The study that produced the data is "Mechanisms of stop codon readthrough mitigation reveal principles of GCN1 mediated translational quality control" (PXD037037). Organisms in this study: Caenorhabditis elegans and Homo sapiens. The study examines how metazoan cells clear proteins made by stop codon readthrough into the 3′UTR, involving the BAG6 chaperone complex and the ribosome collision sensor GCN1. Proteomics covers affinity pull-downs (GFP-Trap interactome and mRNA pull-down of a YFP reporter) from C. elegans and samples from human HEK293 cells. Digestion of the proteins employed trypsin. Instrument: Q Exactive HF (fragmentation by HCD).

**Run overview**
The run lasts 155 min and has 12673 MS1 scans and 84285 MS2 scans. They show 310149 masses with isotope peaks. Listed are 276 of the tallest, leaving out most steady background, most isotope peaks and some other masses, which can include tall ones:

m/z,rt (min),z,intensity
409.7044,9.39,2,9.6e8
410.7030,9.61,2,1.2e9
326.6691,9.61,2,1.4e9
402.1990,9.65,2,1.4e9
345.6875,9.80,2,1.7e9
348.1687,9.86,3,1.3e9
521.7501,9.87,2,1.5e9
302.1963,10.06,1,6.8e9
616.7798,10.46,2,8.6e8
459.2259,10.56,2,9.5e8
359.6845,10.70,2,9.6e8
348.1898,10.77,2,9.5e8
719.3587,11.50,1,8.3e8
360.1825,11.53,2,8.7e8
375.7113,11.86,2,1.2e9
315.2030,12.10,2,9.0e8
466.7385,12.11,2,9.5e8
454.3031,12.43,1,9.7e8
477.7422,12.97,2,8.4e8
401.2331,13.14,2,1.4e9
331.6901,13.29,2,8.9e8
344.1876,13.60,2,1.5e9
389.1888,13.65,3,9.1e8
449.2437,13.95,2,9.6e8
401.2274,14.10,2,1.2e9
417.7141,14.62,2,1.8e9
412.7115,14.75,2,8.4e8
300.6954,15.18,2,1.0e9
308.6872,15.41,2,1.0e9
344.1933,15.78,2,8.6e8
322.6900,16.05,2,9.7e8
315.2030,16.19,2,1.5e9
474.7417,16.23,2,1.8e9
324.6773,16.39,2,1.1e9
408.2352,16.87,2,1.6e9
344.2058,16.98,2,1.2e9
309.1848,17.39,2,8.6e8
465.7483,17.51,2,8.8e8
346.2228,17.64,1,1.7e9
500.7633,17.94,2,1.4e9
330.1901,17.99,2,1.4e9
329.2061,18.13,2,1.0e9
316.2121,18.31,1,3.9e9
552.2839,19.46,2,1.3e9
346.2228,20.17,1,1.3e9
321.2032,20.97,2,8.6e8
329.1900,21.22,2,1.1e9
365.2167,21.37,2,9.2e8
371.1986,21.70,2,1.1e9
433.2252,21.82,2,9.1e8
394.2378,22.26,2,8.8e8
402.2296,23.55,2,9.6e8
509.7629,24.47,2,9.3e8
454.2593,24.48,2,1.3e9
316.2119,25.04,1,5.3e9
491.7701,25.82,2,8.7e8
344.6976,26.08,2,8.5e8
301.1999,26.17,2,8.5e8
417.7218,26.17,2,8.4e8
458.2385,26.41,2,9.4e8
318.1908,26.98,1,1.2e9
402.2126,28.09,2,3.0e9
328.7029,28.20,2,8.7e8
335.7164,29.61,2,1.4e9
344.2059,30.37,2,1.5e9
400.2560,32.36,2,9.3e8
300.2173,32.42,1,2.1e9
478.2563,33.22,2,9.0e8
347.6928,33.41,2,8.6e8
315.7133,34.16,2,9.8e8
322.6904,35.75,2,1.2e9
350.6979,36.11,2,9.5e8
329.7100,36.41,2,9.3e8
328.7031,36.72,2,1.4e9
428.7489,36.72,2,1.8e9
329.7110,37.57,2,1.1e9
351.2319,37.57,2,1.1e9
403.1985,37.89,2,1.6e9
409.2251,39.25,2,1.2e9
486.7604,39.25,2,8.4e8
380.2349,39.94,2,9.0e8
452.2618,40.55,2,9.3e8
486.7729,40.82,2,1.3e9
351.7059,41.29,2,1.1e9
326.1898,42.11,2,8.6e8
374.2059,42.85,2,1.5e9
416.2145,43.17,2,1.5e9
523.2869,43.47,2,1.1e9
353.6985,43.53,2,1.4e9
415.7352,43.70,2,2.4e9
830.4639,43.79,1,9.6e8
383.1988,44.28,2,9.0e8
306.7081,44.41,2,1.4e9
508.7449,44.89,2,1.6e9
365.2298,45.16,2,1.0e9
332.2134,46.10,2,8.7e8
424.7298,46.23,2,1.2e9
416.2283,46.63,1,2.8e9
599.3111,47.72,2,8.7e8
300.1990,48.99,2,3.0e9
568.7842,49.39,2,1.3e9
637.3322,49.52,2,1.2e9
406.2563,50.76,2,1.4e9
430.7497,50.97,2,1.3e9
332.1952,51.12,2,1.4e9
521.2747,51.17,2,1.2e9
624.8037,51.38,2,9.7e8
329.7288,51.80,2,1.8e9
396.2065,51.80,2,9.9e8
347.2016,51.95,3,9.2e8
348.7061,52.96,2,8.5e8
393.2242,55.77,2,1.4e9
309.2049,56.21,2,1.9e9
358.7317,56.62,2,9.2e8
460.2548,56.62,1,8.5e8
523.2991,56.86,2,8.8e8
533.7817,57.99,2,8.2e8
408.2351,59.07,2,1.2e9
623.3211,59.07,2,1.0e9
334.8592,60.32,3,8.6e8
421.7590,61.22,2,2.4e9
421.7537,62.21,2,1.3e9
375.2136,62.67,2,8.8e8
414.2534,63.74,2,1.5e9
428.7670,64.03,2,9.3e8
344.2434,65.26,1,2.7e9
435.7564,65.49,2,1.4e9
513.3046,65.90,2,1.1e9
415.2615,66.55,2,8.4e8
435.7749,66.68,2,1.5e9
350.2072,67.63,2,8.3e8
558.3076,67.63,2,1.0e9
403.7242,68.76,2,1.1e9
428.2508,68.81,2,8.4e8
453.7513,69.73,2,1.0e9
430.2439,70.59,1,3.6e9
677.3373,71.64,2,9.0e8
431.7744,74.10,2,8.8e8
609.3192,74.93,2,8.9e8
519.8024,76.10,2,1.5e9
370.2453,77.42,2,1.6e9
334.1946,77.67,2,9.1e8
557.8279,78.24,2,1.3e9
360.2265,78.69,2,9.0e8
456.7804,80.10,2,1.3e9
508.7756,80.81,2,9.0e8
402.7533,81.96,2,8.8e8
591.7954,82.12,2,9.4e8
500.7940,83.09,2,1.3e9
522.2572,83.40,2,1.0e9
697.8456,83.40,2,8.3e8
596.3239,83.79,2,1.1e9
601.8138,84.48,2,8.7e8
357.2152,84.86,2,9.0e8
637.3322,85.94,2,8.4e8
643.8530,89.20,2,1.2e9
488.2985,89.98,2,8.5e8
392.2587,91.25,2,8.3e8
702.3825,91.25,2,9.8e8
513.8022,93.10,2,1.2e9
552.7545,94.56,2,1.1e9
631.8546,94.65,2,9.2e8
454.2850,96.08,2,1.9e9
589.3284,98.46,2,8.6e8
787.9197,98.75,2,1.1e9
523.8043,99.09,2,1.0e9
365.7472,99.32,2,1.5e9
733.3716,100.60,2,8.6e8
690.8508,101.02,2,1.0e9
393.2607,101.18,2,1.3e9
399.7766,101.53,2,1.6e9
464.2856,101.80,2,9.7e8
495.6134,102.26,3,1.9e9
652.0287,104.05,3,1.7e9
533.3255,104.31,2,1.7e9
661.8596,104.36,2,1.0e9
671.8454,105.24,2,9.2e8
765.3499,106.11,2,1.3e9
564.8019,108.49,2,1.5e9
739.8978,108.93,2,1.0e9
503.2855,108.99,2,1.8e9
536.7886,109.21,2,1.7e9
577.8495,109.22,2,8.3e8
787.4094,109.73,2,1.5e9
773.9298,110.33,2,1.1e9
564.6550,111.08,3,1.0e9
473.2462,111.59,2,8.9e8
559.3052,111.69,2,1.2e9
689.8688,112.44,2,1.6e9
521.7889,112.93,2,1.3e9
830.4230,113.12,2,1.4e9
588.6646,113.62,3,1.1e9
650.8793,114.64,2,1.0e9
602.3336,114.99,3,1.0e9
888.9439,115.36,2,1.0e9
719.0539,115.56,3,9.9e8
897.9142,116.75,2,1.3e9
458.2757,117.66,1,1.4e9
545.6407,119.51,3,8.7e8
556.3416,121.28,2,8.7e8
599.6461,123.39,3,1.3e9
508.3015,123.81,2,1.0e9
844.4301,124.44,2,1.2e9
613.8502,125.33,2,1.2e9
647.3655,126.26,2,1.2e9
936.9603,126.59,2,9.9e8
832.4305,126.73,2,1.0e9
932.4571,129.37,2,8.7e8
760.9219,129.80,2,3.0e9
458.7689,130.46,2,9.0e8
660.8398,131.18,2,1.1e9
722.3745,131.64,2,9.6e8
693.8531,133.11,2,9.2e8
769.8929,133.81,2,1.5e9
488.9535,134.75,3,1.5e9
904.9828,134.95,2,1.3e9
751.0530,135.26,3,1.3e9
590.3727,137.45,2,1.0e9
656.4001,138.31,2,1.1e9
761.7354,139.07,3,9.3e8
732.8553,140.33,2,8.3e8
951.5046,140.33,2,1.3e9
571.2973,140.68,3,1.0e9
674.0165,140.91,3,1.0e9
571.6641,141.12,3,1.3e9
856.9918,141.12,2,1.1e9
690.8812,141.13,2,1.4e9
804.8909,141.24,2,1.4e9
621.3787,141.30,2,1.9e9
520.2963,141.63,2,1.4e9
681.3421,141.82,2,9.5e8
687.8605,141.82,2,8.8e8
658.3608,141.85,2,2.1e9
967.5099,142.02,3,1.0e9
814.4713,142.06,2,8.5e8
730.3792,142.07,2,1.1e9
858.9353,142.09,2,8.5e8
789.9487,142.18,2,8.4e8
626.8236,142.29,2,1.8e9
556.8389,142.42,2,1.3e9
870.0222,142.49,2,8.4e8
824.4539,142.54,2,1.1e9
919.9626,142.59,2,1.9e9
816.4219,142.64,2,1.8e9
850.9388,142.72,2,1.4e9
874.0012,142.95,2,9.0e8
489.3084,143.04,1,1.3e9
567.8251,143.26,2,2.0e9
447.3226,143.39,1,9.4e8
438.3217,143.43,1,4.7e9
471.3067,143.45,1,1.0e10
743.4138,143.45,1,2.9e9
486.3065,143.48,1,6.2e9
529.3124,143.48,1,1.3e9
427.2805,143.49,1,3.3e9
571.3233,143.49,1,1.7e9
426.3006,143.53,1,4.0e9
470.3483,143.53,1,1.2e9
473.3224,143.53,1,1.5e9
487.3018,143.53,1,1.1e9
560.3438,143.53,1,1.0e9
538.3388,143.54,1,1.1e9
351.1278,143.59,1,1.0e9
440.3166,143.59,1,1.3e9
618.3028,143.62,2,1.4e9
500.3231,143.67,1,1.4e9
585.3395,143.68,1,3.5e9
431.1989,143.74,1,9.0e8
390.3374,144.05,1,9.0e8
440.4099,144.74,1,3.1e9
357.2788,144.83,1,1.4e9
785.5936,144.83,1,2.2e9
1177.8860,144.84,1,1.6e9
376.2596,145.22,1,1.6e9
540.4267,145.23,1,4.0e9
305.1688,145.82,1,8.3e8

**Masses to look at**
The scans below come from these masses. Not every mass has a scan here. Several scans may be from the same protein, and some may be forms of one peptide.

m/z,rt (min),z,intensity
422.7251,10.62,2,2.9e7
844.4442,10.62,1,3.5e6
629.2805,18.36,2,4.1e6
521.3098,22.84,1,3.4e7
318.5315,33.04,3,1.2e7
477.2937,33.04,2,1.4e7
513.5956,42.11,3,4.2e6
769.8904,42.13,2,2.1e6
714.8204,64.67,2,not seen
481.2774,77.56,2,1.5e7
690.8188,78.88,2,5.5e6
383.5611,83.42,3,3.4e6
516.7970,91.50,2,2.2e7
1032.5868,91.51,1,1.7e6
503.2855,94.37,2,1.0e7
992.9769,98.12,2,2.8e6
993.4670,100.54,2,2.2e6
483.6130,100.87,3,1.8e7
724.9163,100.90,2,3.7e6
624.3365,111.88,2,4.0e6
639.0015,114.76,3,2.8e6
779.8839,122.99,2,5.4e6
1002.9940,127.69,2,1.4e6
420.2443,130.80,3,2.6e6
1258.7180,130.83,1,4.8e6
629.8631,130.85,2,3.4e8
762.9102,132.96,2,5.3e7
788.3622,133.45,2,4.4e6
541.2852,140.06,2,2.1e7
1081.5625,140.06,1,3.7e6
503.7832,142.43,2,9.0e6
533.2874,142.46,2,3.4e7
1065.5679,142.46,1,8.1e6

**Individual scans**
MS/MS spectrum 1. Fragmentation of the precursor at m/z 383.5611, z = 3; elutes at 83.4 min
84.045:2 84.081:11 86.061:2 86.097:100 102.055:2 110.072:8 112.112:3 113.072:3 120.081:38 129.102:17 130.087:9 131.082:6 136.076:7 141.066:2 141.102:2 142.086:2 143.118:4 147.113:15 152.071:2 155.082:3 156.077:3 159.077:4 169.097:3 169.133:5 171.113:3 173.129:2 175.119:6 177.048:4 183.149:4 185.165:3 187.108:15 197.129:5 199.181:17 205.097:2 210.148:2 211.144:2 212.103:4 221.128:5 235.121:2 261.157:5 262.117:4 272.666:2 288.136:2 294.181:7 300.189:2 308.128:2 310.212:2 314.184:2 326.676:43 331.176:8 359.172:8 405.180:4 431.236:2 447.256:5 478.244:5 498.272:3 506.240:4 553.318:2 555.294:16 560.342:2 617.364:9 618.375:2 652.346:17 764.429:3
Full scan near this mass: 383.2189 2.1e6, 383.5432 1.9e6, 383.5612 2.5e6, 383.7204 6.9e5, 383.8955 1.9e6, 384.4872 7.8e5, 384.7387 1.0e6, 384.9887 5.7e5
Peptide candidates:
1. LIGTFGLK[Carboxymethyl]NK (more likely than not, 75%)
Protein: Small ribosomal subunit protein uS4 (rps-9, Q20228), if the peptide is right
Peak assignments: 147.113 y1 +K | 261.157 y2 +N | 131.082 y2^2 | 447.256 y3 +K[Carboxymethyl] | 560.342 y4 +L | 617.364 y5 +G | 764.429 y6 +F | 129.102 y1-18 | 130.087 y1-17 | 199.181 a2 | 141.066 GT-18 internal | 143.118 IG-28 internal | 159.077 GT internal | 171.113 IG internal | 205.097 FG internal | 300.189 LK[Carboxymethyl] internal | 84.081 K-17 immonium | 86.097 L/I immonium | 120.081 F immonium

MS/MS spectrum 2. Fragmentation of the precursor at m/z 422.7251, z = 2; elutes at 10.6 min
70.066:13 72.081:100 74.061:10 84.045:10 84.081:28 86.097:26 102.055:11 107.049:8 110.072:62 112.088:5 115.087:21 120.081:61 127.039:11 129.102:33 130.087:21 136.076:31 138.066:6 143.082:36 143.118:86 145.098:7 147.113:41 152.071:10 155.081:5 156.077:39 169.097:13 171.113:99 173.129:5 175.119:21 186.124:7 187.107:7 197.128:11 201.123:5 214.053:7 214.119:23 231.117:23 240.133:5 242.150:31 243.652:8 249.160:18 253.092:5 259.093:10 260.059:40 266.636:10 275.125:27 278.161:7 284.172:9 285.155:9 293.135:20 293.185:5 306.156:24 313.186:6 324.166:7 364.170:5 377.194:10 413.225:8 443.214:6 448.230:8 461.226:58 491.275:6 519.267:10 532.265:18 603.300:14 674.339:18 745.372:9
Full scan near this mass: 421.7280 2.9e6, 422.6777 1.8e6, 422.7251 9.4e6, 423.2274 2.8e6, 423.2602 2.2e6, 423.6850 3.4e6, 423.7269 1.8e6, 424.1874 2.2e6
Peptide candidates:
1. VAAEPMAR (highly likely, 90%)
Protein: BUD13 homolog (bud-13, P30640)
Peak assignments: 175.119 y1 +R | 377.194 y3 +MA | 603.300 y5 +EP | 674.339 y6 +A | 745.372 y7 +A | 171.113 b2 +VA | 242.150 b3 +A | 143.118 a2 | 70.066 P immonium | 72.081 V immonium | 84.045 E-18 immonium | 102.055 E immonium | 112.088 R-17 immonium

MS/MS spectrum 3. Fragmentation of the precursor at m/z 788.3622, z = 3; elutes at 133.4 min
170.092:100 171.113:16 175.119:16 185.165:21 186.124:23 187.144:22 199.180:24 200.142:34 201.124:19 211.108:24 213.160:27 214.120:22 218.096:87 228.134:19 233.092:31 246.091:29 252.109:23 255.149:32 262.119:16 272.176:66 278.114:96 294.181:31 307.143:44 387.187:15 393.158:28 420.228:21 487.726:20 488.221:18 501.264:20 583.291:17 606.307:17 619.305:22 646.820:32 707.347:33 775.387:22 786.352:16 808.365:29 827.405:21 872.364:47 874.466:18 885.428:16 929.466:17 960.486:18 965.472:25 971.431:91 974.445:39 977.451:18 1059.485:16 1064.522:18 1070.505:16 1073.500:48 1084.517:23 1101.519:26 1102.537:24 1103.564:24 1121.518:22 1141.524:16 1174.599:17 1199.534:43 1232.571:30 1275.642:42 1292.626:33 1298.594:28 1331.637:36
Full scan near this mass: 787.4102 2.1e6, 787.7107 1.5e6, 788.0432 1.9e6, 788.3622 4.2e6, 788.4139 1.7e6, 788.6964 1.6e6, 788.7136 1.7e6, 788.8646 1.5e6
Peptide candidates:
1. NMFNSSGGHVVMGDSFNSSLFK selected as M+1 (highly likely, 85%)
Protein: Protein transport protein SEC23 (sec-23, Q9U2Z1)
Peak assignments: 294.181 y2 +FK | 929.466 y8 | 1101.519 y10 +GD | 1232.571 y11 +M | 1331.637 y12 +V | 246.091 b2 +NM | 393.158 b3 +F | 707.347 y13-17^2 | 775.387 y14-18^2 | 218.096 a2

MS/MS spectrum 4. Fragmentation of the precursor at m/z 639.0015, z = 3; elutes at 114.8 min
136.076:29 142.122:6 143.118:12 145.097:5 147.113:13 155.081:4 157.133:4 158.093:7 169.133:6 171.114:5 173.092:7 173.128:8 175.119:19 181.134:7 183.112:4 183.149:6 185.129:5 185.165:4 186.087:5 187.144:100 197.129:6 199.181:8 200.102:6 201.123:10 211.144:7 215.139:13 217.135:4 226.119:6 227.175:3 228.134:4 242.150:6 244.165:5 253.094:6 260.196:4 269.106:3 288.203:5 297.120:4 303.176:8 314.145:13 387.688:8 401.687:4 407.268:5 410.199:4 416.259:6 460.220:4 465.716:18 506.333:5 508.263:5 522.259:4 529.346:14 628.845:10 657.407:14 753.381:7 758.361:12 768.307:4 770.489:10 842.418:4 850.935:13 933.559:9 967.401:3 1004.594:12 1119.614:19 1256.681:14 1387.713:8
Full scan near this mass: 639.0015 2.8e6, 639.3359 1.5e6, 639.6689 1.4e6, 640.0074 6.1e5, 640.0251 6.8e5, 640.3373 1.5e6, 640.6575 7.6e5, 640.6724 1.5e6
Peptide candidates:
1. TINAQMHDAYLQLQLR (almost certain, 99%)
Protein: DNA-directed RNA polymerase subunit (rpoa-1, G5ED21)
Peak assignments: 175.119 y1 +R | 288.203 y2 +L | 416.259 y3 +Q | 529.346 y4 +L | 657.407 y5 +Q | 770.489 y6 +L | 933.559 y7 +Y | 1004.594 y8 +A | 1119.614 y9 +D | 1256.681 y10 +H | 628.845 y10^2 | 1387.713 y11 +M | 850.935 y14^2 +NAQ | 215.139 b2 +TI | 158.093 y1-17 | 842.418 y14-17^2 | 197.129 b2-18 | 187.144 a2 | 186.087 NA internal | 200.102 AQ internal | 228.134 IN internal | 242.150 LQ internal | 253.094 HD internal | 269.106 MH internal | 314.145 NAQ internal | 136.076 Y immonium

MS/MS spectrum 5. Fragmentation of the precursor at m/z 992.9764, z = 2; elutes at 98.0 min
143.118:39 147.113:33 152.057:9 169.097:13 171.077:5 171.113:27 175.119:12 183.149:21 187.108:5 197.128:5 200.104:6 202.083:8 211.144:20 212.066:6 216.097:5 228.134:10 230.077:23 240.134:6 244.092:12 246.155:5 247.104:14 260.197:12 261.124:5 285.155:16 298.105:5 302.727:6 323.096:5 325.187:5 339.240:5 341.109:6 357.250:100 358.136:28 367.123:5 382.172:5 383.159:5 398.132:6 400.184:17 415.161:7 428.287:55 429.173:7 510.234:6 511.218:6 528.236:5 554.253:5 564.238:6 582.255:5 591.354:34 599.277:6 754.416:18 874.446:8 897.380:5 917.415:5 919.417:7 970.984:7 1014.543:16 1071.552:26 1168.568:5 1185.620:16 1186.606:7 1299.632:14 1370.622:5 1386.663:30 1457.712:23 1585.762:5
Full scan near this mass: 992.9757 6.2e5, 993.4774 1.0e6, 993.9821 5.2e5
Peptide candidates:
1. GINDQASNNGPYYYAPIK (almost certain, 99%)
Protein: Cystatin cpi-2 (cpi-2, G5ECM9)
Peak assignments: 147.113 y1 +K | 260.197 y2 +I | 357.250 y3 +P | 428.287 y4 +A | 591.354 y5 +Y | 754.416 y6 +Y | 1014.543 y8 +PY | 1071.552 y9 +G | 1299.632 y11 +NN | 1386.663 y12 +S | 1457.712 y13 +A | 1585.762 y14 +Q | 171.113 b2 +GI | 285.155 b3 +N | 400.184 b4 +D | 528.236 b5 +Q | 599.277 b6 +A | 339.240 y3-18 | 1168.568 y10-17 | 382.172 b4-18 | 383.159 b4-17 | 510.234 b5-18 | 511.218 b5-17 | 582.255 b6-17 | 897.380 b9-17 | 143.118 a2 | 169.097 AP internal | 183.149 PI-28 internal | 200.104 QA internal | 202.083 SN internal | 211.144 PI internal | 216.097 DQ-28 internal | 228.134 IN internal | 230.077 ND internal | 244.092 DQ internal | 261.124 PY internal | 358.136 NDQ internal | 429.173 NDQA internal

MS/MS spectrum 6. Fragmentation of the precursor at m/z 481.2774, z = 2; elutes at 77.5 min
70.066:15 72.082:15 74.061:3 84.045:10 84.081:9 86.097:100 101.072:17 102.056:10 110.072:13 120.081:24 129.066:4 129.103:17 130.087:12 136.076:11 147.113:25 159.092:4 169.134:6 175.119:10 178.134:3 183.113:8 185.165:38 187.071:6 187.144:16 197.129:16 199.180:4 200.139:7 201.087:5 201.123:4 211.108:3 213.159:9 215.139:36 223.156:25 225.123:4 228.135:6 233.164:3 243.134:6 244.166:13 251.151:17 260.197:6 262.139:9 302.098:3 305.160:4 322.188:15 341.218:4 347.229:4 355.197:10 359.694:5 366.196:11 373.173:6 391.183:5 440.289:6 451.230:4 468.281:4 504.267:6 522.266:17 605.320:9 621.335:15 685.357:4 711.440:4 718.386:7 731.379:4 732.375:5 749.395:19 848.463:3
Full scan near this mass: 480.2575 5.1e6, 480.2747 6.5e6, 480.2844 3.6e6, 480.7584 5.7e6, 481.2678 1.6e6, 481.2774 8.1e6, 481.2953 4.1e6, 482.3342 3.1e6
Peptide candidates:
1. LVQVAEFR (almost certain, 99%)
Protein: MPN domain-containing protein (CELE_F25H2.4, Q93568)
Peak assignments: 175.119 y1 +R | 322.188 y2 +F | 451.230 y3 +E | 522.266 y4 +A | 621.335 y5 +V | 749.395 y6 +Q | 848.463 y7 +V | 213.159 b2 +LV | 341.218 b3 +Q | 440.289 b4 +V | 305.160 y2-17 | 731.379 y6-18 | 732.375 y6-17 | 366.196 y6-18^2 | 185.165 a2 | 200.139 VQ-28 internal | 201.087 AE internal | 228.135 VQ internal | 72.082 V immonium | 84.045 E-18 immonium | 86.097 L/I immonium | 101.072 Q immonium | 102.056 E immonium | 120.081 F immonium

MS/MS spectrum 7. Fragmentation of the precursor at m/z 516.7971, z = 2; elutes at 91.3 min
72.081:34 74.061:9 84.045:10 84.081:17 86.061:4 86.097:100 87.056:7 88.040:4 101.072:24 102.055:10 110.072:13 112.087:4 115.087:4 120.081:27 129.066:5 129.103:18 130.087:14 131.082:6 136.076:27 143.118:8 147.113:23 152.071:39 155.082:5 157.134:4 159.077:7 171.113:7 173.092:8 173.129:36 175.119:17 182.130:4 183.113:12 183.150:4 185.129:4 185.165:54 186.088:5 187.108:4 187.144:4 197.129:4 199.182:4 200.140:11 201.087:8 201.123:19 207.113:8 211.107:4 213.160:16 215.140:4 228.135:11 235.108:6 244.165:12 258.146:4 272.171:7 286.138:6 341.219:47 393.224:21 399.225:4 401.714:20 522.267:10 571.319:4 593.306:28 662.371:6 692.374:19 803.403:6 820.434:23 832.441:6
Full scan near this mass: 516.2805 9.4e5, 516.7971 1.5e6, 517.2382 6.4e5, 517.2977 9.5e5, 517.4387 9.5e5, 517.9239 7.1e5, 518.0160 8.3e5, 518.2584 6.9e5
Relative to scan 6, this peptide measures about 71.04 Da heavier. Shared peaks include that scan's b2 and b3. Moved by the same mass: that scan's y2 to 393.224 (y3 here), y3 to 522.267 (y4 here), y4 to 593.306 (y5 here), y5 to 692.374 (y6 here), y6 to 820.434 (y7 here).
Peptide candidates:
1. LVQVAEFRA (almost certain, 98%)
Protein: MPN domain-containing protein (CELE_F25H2.4, Q93568)
Peak assignments: 393.224 y3 +FRA | 522.267 y4 +E | 593.306 y5 +A | 692.374 y6 +V | 820.434 y7 +Q | 213.160 b2 +LV | 341.219 b3 +Q | 803.403 y7-17 | 401.714 y7-18^2 | 185.165 a2 | 143.118 VA-28 internal | 171.113 VA internal | 173.092 AE-28 internal | 200.140 VQ-28 internal | 201.087 AE internal | 228.135 VQ internal | 72.081 V immonium | 84.045 E-18 immonium | 86.097 L/I immonium | 101.072 Q immonium | 102.055 E immonium | 112.087 R-17 immonium | 120.081 F immonium

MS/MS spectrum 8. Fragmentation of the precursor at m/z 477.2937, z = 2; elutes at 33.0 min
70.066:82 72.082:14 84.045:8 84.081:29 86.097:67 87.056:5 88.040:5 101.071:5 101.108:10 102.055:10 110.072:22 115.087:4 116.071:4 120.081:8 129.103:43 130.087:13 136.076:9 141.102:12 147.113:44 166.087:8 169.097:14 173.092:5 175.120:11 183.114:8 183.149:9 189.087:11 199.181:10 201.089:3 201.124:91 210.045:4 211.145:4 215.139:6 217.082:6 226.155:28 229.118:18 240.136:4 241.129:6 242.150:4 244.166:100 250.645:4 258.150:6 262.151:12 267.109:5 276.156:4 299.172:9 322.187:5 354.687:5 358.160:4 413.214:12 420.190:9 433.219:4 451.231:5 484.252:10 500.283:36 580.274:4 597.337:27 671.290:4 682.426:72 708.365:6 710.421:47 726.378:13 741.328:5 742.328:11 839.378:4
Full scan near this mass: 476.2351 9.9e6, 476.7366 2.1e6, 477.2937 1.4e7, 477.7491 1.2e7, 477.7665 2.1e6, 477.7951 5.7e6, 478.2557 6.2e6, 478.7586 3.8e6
Peptide candidates:
1. TRIEPIPK (highly likely, 90%)
Protein: ATP-dependent RNA helicase cgh-1 (cgh-1, Q95YF3)
Peak assignments: 147.113 y1 +K | 244.166 y2 +P | 500.283 b4 | 250.645 b4^2 | 597.337 b5 +P | 299.172 b5^2 | 710.421 b6 +I | 129.103 y1-18 | 130.087 y1-17 | 226.155 y2-18 | 241.129 b2-17 | 682.426 a6 | 183.149 PI-28 internal | 211.145 PI internal | 70.066 P immonium | 84.045 E-18 immonium | 84.081 K-17 immonium | 86.097 L/I immonium | 101.108 K immonium | 102.055 E immonium

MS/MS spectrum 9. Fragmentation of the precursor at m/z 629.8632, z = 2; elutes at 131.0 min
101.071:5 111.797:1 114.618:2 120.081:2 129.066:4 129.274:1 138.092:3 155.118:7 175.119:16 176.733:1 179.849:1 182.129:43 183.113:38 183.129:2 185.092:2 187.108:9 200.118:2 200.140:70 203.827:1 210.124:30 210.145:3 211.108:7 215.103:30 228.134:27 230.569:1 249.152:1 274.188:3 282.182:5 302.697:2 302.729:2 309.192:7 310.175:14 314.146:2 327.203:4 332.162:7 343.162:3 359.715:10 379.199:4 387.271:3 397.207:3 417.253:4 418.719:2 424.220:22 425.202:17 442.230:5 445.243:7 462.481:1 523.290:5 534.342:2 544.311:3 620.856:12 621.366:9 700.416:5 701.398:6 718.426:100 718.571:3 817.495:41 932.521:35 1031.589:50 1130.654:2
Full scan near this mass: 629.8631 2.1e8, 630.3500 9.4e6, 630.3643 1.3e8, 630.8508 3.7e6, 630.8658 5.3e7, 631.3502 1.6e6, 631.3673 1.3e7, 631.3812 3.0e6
Peptide candidates:
1. QVVDVPSFIVR (almost certain, 99%)
Protein: Small ribosomal subunit protein uS4 (rps-9, Q20228)
Peak assignments: 175.119 y1 +R | 274.188 y2 +V | 387.271 y3 +I | 534.342 y4 +F | 621.366 y5 +S | 718.426 y6 +P | 359.715 y6^2 | 817.495 y7 +V | 932.521 y8 +D | 1031.589 y9 +V | 1130.654 y10 +V | 228.134 b2 +QV | 327.203 b3 +V | 442.230 b4 +D | 700.416 y6-18 | 701.398 y6-17 | 210.124 b2-18 | 211.108 b2-17 | 309.192 b3-18 | 310.175 b3-17 | 424.220 b4-18 | 425.202 b4-17 | 523.290 b5-18 | 101.071 a1 | 200.140 a2 | 620.856 precursor-18^2 | 185.092 PS internal | 187.108 VD-28 internal | 215.103 VD internal | 332.162 PSF internal | 445.243 PSFI internal | 544.311 PSFIV internal | 120.081 F immonium

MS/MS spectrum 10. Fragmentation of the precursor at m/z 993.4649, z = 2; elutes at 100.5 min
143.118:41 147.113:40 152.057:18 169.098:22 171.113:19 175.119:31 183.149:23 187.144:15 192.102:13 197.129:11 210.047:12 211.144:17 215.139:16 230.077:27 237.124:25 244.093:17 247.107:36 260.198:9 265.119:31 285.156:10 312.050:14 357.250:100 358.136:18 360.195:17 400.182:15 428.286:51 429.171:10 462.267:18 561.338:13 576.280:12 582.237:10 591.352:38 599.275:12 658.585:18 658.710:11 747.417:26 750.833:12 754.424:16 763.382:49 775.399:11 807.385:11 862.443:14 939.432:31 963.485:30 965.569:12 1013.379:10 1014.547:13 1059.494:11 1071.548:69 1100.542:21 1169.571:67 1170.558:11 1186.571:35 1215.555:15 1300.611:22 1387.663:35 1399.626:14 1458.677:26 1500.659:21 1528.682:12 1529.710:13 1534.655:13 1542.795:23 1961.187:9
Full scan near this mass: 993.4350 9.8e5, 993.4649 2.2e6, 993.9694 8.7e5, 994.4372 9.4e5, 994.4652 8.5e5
Against scan 5, this peptide measures about 0.98 Da heavier. Shared peaks include that scan's y1, y2, y3, y4, y5, y6, y8 and y9. Moved by the same mass: that scan's y11 to 1300.611, y12 to 1387.663, y13 to 1458.677.
Peptide candidates:
1. GINDQASNN[Deamidated]GPYYYAPIK (almost certain, 99%)
Protein: Cystatin cpi-2 (cpi-2, G5ECM9)
Peak assignments: 147.113 y1 +K | 260.198 y2 +I | 357.250 y3 +P | 428.286 y4 +A | 591.352 y5 +Y | 754.424 y6 +Y | 1014.547 y8 +PY | 1071.548 y9 +G | 1186.571 y10 +N[Deamidated] | 1300.611 y11 +N | 1387.663 y12 +S | 1458.677 y13 +A | 171.113 b2 +GI | 285.156 b3 +N | 400.182 b4 +D | 599.275 b6 +QA | 1169.571 y10-17 | 143.118 a2 | 169.098 AP internal | 183.149 PI-28 internal | 211.144 PI internal | 230.077 ND internal | 244.093 DQ internal | 358.136 NDQ internal | 429.171 NDQA internal

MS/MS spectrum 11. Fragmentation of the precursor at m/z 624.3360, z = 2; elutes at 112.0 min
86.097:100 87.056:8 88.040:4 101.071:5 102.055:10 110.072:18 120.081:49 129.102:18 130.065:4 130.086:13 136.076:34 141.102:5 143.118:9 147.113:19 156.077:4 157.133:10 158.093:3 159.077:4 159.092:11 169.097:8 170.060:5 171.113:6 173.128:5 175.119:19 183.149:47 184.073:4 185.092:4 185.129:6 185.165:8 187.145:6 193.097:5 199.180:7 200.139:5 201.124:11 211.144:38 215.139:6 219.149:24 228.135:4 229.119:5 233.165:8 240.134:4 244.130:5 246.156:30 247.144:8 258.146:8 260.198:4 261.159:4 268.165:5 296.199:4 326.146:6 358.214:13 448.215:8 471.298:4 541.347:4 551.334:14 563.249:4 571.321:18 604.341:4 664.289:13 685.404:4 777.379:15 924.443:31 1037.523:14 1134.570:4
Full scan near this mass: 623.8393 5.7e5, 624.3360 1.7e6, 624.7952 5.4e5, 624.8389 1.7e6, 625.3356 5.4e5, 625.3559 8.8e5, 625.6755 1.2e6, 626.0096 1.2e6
Peptide candidates:
1. IPIFITDSDAR (almost certain, 99%)
Protein: Gamma tubulin complex component protein N-terminal domain-containing protein (gip-1, Q8ITY3)
Peak assignments: 175.119 y1 +R | 246.156 y2 +A | 448.215 y4 +SD | 563.249 y5 +D | 664.289 y6 +T | 777.379 y7 +I | 924.443 y8 +F | 1037.523 y9 +I | 1134.570 y10 +P | 211.144 b2 +IP | 471.298 b4 +IF | 158.093 y1-17 | 183.149 a2 | 187.145 IT-28 internal | 215.139 IT internal | 233.165 IF-28 internal | 261.159 IF internal | 358.214 PIF internal | 86.097 L/I immonium | 88.040 D immonium | 120.081 F immonium

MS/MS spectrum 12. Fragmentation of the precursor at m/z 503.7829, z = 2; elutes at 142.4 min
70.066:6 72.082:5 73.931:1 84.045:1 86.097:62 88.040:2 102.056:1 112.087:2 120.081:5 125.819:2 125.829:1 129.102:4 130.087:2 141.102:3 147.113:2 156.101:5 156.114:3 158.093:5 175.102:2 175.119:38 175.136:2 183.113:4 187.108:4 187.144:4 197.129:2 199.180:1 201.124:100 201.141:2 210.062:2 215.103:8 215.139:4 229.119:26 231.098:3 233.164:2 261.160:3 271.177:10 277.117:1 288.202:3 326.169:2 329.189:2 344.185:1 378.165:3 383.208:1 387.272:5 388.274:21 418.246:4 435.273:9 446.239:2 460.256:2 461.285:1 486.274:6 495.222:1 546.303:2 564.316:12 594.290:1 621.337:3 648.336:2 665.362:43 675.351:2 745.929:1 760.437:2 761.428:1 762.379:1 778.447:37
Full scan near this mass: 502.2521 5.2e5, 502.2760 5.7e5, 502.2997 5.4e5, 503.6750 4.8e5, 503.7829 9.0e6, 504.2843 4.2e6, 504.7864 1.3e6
Peptide candidates:
1. DIITEFLR (highly likely, 95%)
Protein: DNA-directed RNA polymerase subunit (rpoa-1, G5ED21)
Peak assignments: 175.119 y1 +R | 288.202 y2 +L | 435.273 y3 +F | 564.316 y4 +E | 665.362 y5 +T | 778.447 y6 +I | 229.119 b2 +DI | 158.093 y1-17 | 271.177 y2-17 | 418.246 y3-17 | 546.303 y4-18 | 648.336 y5-17 | 760.437 y6-18 | 761.428 y6-17 | 88.040 a1 | 201.124 a2 | 187.144 IT-28 internal | 197.129 IT-18 internal | 215.139 IT internal | 231.098 TE internal | 233.164 FL-28 internal | 261.160 FL internal | 277.117 EF internal | 378.165 TEF internal | 84.045 E-18 immonium | 86.097 L/I immonium | 102.056 E immonium | 112.087 R-17 immonium | 120.081 F immonium

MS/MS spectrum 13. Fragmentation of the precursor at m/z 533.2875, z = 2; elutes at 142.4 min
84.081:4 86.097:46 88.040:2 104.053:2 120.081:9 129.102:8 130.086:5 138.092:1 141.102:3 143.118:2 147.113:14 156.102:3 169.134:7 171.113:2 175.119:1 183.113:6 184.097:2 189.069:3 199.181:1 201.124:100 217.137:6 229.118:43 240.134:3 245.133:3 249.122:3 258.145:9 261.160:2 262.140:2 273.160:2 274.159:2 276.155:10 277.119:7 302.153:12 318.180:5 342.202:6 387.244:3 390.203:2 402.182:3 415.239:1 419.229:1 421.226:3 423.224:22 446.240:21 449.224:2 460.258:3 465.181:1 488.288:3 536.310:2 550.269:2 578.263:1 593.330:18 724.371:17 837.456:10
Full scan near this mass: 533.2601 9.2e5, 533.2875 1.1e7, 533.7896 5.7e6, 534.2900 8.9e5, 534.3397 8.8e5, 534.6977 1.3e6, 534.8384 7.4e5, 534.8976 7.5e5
Peptide candidates:
1. DLLMGIFEK (almost certain, 99%)
Protein: ATP-dependent RNA helicase cgh-1 (cgh-1, Q95YF3)
Peak assignments: 147.113 y1 +K | 276.155 y2 +E | 423.224 y3 +F | 536.310 y4 +I | 593.330 y5 +G | 724.371 y6 +M | 837.456 y7 +L | 419.229 y7^2 | 229.118 b2 +DL | 342.202 b3 +L | 129.102 y1-18 | 130.086 y1-17 | 258.145 y2-18 | 88.040 a1 | 201.124 a2 | 143.118 GI-28 internal | 171.113 GI internal | 189.069 MG internal | 217.137 LM-28 internal | 245.133 LM internal | 249.122 FE-28 internal | 261.160 IF internal | 277.119 FE internal | 302.153 LMG internal | 318.180 GIF internal | 390.203 IFE internal | 415.239 LLMG internal | 449.224 MGIF internal | 84.081 K-17 immonium | 86.097 L/I immonium | 104.053 M immonium | 120.081 F immonium

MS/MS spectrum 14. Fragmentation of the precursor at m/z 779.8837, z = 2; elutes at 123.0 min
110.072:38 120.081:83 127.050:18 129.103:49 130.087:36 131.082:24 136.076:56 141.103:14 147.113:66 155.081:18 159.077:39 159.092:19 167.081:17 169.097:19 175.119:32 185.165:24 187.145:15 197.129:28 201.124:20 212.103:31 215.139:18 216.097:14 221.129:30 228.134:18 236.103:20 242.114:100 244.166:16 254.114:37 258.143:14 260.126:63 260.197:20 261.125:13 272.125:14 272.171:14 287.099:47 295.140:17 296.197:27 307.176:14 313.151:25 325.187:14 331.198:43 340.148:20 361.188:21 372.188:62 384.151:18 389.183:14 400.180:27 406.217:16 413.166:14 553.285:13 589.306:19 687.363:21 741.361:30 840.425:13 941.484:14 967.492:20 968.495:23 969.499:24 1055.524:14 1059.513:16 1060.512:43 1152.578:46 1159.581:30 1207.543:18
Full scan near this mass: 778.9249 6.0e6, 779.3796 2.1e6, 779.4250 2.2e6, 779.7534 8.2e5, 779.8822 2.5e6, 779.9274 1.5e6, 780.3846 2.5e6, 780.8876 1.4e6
Peptide candidates:
1. SATFPNTVTSFMQK (almost certain, 99%)
Protein: ATP-dependent RNA helicase cgh-1 (cgh-1, Q95YF3)
Peak assignments: 147.113 y1 +K | 406.217 y3 +MQ | 553.285 y4 +F | 741.361 y6 +TS | 840.425 y7 +V | 941.484 y8 +T | 1055.524 y9 +N | 1152.578 y10 +P | 159.077 b2 +SA | 260.126 b3 +T | 129.103 y1-18 | 130.087 y1-17 | 258.143 y2-17 | 242.114 b3-18 | 389.183 b4-18 | 131.082 a2 | 295.140 PNT-18 internal | 313.151 PNT internal | 120.081 F immonium

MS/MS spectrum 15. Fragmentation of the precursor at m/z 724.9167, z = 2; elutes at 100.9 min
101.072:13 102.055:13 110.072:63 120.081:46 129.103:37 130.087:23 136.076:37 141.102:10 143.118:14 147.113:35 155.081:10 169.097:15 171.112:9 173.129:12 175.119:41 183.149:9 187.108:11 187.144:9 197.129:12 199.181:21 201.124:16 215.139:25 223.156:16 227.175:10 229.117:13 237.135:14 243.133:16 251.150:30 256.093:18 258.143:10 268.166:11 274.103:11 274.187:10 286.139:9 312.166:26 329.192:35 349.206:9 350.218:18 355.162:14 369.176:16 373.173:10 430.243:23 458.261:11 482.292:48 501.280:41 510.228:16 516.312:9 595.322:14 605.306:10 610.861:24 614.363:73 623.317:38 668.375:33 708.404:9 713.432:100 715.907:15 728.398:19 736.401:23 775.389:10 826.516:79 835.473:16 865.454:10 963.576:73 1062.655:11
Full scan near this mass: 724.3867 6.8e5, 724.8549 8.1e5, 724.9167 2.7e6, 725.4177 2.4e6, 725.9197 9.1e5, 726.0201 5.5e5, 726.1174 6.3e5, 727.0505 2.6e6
Peptide candidates:
1. LN[Deamidated]GTVHLVIATPGR (almost certain, 99%)
Protein: ATP-dependent RNA helicase cgh-1 (cgh-1, Q95YF3)
Peak assignments: 175.119 y1 +R | 329.192 y3 +PG | 430.243 y4 +T | 501.280 y5 +A | 614.363 y6 +I | 713.432 y7 +V | 826.516 y8 +L | 963.576 y9 +H | 482.292 y9^2 | 1062.655 y10 +V | 610.861 y12^2 +GT | 668.375 y13^2 +N[Deamidated] | 229.117 b2 +LN[Deamidated] | 286.139 b3 +G | 623.317 b6 +TVH | 736.401 b7 +L | 835.473 b8 +V | 312.166 y3-17 | 369.176 b4-18 | 605.306 b6-18 | 201.124 a2 | 258.143 a3 | 595.322 a6 | 708.404 a7 | 715.907 precursor-18^2 | 155.081 PG internal | 223.156 HL-28 internal | 237.135 VH internal | 251.150 HL internal | 256.093 N[Deamidated]GT-18 internal | 274.103 N[Deamidated]GT internal | 350.218 VHL internal | 373.173 N[Deamidated]GTV internal | 110.072 H immonium

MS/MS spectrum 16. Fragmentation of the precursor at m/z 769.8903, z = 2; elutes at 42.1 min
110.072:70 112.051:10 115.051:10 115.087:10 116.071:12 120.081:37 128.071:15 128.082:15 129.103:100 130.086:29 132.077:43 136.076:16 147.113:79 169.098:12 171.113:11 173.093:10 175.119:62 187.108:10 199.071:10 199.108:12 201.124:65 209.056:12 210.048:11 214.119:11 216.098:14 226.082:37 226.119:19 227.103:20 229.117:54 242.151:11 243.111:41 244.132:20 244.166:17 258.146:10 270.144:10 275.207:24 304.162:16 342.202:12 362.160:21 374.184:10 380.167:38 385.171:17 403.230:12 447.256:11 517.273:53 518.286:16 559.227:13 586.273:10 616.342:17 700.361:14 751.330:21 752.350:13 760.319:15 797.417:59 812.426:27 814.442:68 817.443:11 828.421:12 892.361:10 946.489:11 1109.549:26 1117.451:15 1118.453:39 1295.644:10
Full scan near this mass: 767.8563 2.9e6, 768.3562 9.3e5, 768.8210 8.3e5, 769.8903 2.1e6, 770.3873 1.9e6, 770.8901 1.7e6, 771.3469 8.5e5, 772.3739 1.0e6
Peptide candidates:
1. KDSVYEDLAAGDKK (almost certain, 99%)
Protein: Variable outer membrane protein (CELE_F10C1.3, Q19288)
Peak assignments: 147.113 y1 +K | 275.207 y2 +K | 447.256 y4 +GD | 518.286 y5 +A | 817.443 y8 +DLA | 946.489 y9 +E | 1109.549 y10 +Y | 1295.644 y12 +SV | 244.132 b2 +KD | 129.103 y1-18 | 130.086 y1-17 | 226.119 b2-18 | 227.103 b2-17 | 136.076 Y immonium

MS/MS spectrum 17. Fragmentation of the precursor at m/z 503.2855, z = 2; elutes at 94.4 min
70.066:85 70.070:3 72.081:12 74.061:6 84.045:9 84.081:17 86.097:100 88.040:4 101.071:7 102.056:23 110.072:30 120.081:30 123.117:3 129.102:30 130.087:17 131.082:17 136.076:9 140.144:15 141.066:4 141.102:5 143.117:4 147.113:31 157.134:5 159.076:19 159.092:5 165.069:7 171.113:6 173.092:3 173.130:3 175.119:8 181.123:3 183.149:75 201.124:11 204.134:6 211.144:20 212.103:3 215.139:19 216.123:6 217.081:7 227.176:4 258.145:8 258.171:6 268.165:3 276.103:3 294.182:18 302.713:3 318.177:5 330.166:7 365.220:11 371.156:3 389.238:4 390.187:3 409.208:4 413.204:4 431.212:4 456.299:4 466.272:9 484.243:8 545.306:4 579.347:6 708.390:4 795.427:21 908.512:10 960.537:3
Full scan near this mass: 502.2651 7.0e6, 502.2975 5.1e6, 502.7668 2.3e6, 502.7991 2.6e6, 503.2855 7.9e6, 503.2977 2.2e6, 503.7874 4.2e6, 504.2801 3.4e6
Peptide candidates:
1. PLSELTAFK (almost certain, 99%)
Protein: DNA-directed RNA polymerase subunit (rpoa-1, G5ED21)
Peak assignments: 147.113 y1 +K | 294.182 y2 +F | 365.220 y3 +A | 466.272 y4 +T | 579.347 y5 +L | 708.390 y6 +E | 795.427 y7 +S | 908.512 y8 +L | 211.144 b2 +PL | 129.102 y1-18 | 130.087 y1-17 | 409.208 b4-18 | 183.149 a2 | 173.092 TA internal | 173.130 LS-28 internal | 201.124 LS internal | 215.139 LT internal | 217.081 SE internal | 330.166 LSE internal | 431.212 SELT internal | 70.066 P immonium | 74.061 T immonium | 84.045 E-18 immonium | 84.081 K-17 immonium | 86.097 L/I immonium | 102.056 E immonium | 120.081 F immonium

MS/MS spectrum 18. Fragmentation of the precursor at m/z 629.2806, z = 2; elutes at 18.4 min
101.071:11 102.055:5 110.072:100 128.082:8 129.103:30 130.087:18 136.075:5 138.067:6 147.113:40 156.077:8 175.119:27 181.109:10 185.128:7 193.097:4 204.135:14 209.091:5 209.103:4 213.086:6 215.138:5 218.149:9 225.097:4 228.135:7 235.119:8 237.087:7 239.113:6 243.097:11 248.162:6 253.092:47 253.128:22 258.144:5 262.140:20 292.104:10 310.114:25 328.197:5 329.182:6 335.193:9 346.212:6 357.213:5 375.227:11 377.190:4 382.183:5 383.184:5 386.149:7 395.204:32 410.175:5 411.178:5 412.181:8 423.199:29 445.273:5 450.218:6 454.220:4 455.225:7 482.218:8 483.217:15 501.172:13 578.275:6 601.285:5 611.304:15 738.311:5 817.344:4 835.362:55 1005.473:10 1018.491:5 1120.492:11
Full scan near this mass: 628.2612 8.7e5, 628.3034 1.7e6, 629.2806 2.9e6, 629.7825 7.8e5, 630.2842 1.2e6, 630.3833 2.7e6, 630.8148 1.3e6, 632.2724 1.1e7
Peptide candidates:
1. HDGIPC[Carbamidomethyl]QDSTK (almost certain, 99%)
Protein: Disintegrin and metalloproteinase domain-containing protein 10 homolog (sup-17, G5EFD9)
Peak assignments: 147.113 y1 +K | 248.162 y2 +T | 335.193 y3 +S | 450.218 y4 +D | 578.275 y5 +Q | 738.311 y6 +C[Carbamidomethyl] | 835.362 y7 +P | 1005.473 y9 +GI | 1120.492 y10 +D | 253.092 b2 +HD | 310.114 b3 +G | 423.199 b4 +I | 129.103 y1-18 | 130.087 y1-17 | 817.344 y7-18 | 292.104 b3-18 | 225.097 a2 | 395.204 a4 | 386.149 PC[Carbamidomethyl]Q internal | 101.071 Q immonium | 110.072 H immonium

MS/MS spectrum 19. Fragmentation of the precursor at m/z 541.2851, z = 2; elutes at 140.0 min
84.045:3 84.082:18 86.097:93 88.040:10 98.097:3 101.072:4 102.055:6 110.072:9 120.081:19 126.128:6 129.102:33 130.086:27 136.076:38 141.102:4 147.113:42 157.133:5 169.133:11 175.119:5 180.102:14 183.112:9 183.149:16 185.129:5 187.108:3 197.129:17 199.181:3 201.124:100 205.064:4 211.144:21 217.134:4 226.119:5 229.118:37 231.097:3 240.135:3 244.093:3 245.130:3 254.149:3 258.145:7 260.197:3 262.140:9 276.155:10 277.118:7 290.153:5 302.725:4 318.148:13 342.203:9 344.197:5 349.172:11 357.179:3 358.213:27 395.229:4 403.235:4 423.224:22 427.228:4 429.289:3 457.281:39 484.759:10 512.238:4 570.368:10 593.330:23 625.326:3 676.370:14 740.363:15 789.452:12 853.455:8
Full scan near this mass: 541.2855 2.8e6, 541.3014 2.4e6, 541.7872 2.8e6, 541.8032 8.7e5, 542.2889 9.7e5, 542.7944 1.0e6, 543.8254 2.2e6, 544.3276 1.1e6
Relative to scan 13, this peptide measures about 16.00 Da heavier. The peaks in common include scan 13's b2, b3, y1, y2, y3 and y5. Shifted by that mass, divided by the ion's charge: scan 13's y6 to 740.363, y7 to 853.455, y7^2 to 427.228.
Peptide candidates:
1. DLLM[Oxidation]GIFEK (almost certain, 99%)
Protein: ATP-dependent RNA helicase cgh-1 (cgh-1, Q95YF3)
Peak assignments: 147.113 y1 +K | 276.155 y2 +E | 423.224 y3 +F | 593.330 y5 +GI | 740.363 y6 +M[Oxidation] | 853.455 y7 +L | 427.228 y7^2 | 229.118 b2 +DL | 342.203 b3 +L | 129.102 y1-18 | 130.086 y1-17 | 258.145 y2-18 | 676.370 y6-64 | 789.452 y7-64 | 395.229 y7-64^2 | 88.040 a1 | 201.124 a2 | 205.064 M[Oxidation]G internal | 277.118 FE internal | 318.148 LM[Oxidation]G internal | 84.045 E-18 immonium | 84.082 K-17 immonium | 86.097 L/I immonium | 102.055 E immonium | 120.081 F immonium

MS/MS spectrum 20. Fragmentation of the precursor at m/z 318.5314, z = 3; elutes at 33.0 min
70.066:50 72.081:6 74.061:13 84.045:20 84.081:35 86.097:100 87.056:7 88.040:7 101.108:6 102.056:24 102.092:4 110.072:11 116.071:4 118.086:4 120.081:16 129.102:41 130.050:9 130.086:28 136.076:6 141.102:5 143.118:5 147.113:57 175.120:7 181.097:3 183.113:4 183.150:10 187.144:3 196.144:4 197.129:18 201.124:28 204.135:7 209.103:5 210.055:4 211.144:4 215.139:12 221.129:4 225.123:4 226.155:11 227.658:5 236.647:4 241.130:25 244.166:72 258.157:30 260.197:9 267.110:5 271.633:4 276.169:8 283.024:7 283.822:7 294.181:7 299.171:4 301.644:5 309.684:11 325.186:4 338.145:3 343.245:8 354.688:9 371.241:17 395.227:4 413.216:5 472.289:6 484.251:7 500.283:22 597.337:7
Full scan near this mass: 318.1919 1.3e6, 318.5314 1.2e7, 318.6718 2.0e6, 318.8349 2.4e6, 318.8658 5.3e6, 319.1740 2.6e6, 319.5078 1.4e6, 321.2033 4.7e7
Same neutral mass as scan 8, at another charge and at about the same time. Recurring here: scan 8's b4, b5, b5^2, y1 and y2.
Peptide candidates:
1. TRIEPIPK (almost certain, 99%)
Protein: ATP-dependent RNA helicase cgh-1 (cgh-1, Q95YF3)
Peak assignments: 147.113 y1 +K | 74.061 y1^2 | 244.166 y2 +P | 227.658 y4^2 +PI | 258.157 b2 +TR | 371.241 b3 +I | 500.283 b4 +E | 597.337 b5 +P | 299.171 b5^2 | 129.102 y1-18 | 130.086 y1-17 | 226.155 y2-18 | 241.130 b2-17 | 343.245 a3 | 472.289 a4 | 183.150 PI-28 internal | 211.144 PI internal | 70.066 P immonium | 84.045 E-18 immonium | 84.081 K-17 immonium | 86.097 L/I immonium | 101.108 K immonium | 102.056 E immonium

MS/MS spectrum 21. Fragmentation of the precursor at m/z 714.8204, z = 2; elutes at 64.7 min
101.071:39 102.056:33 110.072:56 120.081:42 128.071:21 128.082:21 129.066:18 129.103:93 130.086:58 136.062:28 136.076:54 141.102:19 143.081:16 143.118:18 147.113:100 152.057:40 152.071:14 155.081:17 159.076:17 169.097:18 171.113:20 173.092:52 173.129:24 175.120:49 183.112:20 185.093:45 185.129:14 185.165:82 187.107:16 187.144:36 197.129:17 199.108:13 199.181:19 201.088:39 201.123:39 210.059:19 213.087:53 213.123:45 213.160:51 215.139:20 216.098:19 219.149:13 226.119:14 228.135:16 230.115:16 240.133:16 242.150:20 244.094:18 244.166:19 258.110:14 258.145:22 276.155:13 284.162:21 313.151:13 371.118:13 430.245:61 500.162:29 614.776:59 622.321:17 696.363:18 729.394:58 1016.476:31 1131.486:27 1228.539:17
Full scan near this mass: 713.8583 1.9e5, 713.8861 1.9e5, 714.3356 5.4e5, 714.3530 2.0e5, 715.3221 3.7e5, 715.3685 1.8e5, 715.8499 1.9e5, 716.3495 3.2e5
Peptide candidates:
1. AEPDN[Deamidated]GDPTTPWK (highly likely, 95%)
Protein: long-chain-fatty-acid--CoA ligase (acs-17, Q18660)
Peak assignments: 147.113 y1 +K | 430.245 y3 +PW | 729.394 y6 +PTT | 1016.476 y9 +N[Deamidated]GD | 1131.486 y10 +D | 1228.539 y11 +P | 614.776 y11^2 | 201.088 b2 +AE | 129.103 y1-18 | 130.086 y1-17 | 173.092 a2 | 500.162 PDN[Deamidated]GD internal | 102.056 E immonium

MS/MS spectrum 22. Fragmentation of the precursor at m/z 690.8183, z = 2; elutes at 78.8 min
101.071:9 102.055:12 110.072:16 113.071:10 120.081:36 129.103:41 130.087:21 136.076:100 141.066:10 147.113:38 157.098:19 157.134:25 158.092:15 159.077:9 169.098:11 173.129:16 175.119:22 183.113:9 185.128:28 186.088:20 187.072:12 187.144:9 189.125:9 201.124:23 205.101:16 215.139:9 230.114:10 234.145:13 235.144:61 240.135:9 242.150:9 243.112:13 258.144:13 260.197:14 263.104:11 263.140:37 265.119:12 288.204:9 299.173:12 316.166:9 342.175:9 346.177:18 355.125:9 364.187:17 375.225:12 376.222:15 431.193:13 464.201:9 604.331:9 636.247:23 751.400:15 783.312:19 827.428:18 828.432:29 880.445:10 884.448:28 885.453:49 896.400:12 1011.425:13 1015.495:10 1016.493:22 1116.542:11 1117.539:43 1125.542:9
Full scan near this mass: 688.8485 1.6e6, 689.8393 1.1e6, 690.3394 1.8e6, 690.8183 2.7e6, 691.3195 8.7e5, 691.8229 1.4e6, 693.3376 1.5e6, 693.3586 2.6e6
Peptide candidates:
1. IANADLFGDDDSK (almost certain, 99%)
Protein: DNA-directed RNA polymerase subunit (rpoa-1, G5ED21)
Peak assignments: 147.113 y1 +K | 234.145 y2 +S | 464.201 y4 +DD | 636.247 y6 +GD | 783.312 y7 +F | 896.400 y8 +L | 1011.425 y9 +D | 185.128 b2 +IA | 299.173 b3 +N | 129.103 y1-18 | 130.087 y1-17 | 157.134 a2 | 120.081 F immonium

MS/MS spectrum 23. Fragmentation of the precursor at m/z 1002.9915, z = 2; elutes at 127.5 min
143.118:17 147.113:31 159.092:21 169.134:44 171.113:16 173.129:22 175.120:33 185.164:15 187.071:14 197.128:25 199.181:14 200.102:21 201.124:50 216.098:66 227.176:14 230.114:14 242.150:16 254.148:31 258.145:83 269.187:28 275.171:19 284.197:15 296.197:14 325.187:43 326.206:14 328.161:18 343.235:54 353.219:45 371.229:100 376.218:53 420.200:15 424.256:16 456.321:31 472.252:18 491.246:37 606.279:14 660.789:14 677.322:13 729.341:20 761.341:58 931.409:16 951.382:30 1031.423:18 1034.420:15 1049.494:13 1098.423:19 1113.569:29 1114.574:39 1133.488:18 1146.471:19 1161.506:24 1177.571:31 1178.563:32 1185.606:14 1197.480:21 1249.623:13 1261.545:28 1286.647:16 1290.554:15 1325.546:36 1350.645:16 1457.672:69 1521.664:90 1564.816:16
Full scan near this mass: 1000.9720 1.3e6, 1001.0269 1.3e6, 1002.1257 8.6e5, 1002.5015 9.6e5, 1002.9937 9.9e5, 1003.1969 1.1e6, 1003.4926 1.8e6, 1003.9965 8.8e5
Peptide candidates: none found

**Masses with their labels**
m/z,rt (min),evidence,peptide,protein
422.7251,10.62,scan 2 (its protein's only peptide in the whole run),VAAEPMAR,bud-13 (rests on one peptide)
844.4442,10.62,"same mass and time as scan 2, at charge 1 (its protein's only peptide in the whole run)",VAAEPMAR,bud-13 (rests on one peptide)
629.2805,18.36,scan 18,HDGIPC[Carbamidomethyl]QDSTK,sup-17
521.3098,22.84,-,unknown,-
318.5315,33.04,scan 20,TRIEPIPK,cgh-1
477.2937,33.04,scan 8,TRIEPIPK,cgh-1
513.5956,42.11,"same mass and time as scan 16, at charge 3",KDSVYEDLAAGDKK,Variable outer membrane protein (Q19288)
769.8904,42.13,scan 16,KDSVYEDLAAGDKK,Variable outer membrane protein (Q19288)
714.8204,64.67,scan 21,AEPDN[Deamidated]GDPTTPWK,acs-17
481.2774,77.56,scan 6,LVQVAEFR,MPN domain-containing protein (Q93568)
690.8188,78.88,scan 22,IANADLFGDDDSK,rpoa-1
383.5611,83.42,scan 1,LIGTFGLK[Carboxymethyl]NK (uncertain),"rps-9, if the peptide is right"
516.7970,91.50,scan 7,LVQVAEFRA,MPN domain-containing protein (Q93568)
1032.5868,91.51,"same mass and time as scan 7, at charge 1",LVQVAEFRA,MPN domain-containing protein (Q93568)
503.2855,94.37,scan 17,PLSELTAFK,rpoa-1
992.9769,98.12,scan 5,GINDQASNNGPYYYAPIK,cpi-2
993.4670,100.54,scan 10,GINDQASNN[Deamidated]GPYYYAPIK,cpi-2
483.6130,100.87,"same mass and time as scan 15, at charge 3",LN[Deamidated]GTVHLVIATPGR,cgh-1
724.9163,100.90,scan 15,LN[Deamidated]GTVHLVIATPGR,cgh-1
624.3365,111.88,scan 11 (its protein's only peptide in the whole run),IPIFITDSDAR,gip-1 (rests on one peptide)
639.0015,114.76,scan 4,TINAQMHDAYLQLQLR,rpoa-1
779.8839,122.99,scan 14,SATFPNTVTSFMQK,cgh-1
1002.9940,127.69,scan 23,unknown,-
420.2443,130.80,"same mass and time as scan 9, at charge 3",QVVDVPSFIVR,rps-9
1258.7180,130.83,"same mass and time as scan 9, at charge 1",QVVDVPSFIVR,rps-9
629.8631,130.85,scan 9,QVVDVPSFIVR,rps-9
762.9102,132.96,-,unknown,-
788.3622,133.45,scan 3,NMFNSSGGHVVMGDSFNSSLFK selected as M+1,sec-23
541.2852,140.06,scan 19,DLLM[Oxidation]GIFEK,cgh-1
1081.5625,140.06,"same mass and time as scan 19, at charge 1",DLLM[Oxidation]GIFEK,cgh-1
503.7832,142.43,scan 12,DIITEFLR,rpoa-1
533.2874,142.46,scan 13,DLLMGIFEK,cgh-1
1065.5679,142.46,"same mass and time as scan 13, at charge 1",DLLMGIFEK,cgh-1

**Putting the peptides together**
- Scans 4, 12, 17 and 22: 4 peptides of DNA-directed RNA polymerase subunit (rpoa-1, G5ED21). These scans cover residues 151-163, 179-187, 200-207 and 421-436 of its 1737 residues.
- Scans 6 and 7: 2 peptides of MPN domain-containing protein (CELE_F25H2.4, Q93568). These scans cover residues 188-196 of its 196 residues.
- Scans 8, 13, 14, 15, 19 and 20: 4 peptides of ATP-dependent RNA helicase cgh-1 (cgh-1, Q95YF3). These scans cover residues 53-61, 158-171, 223-236 and 401-408 of its 430 residues.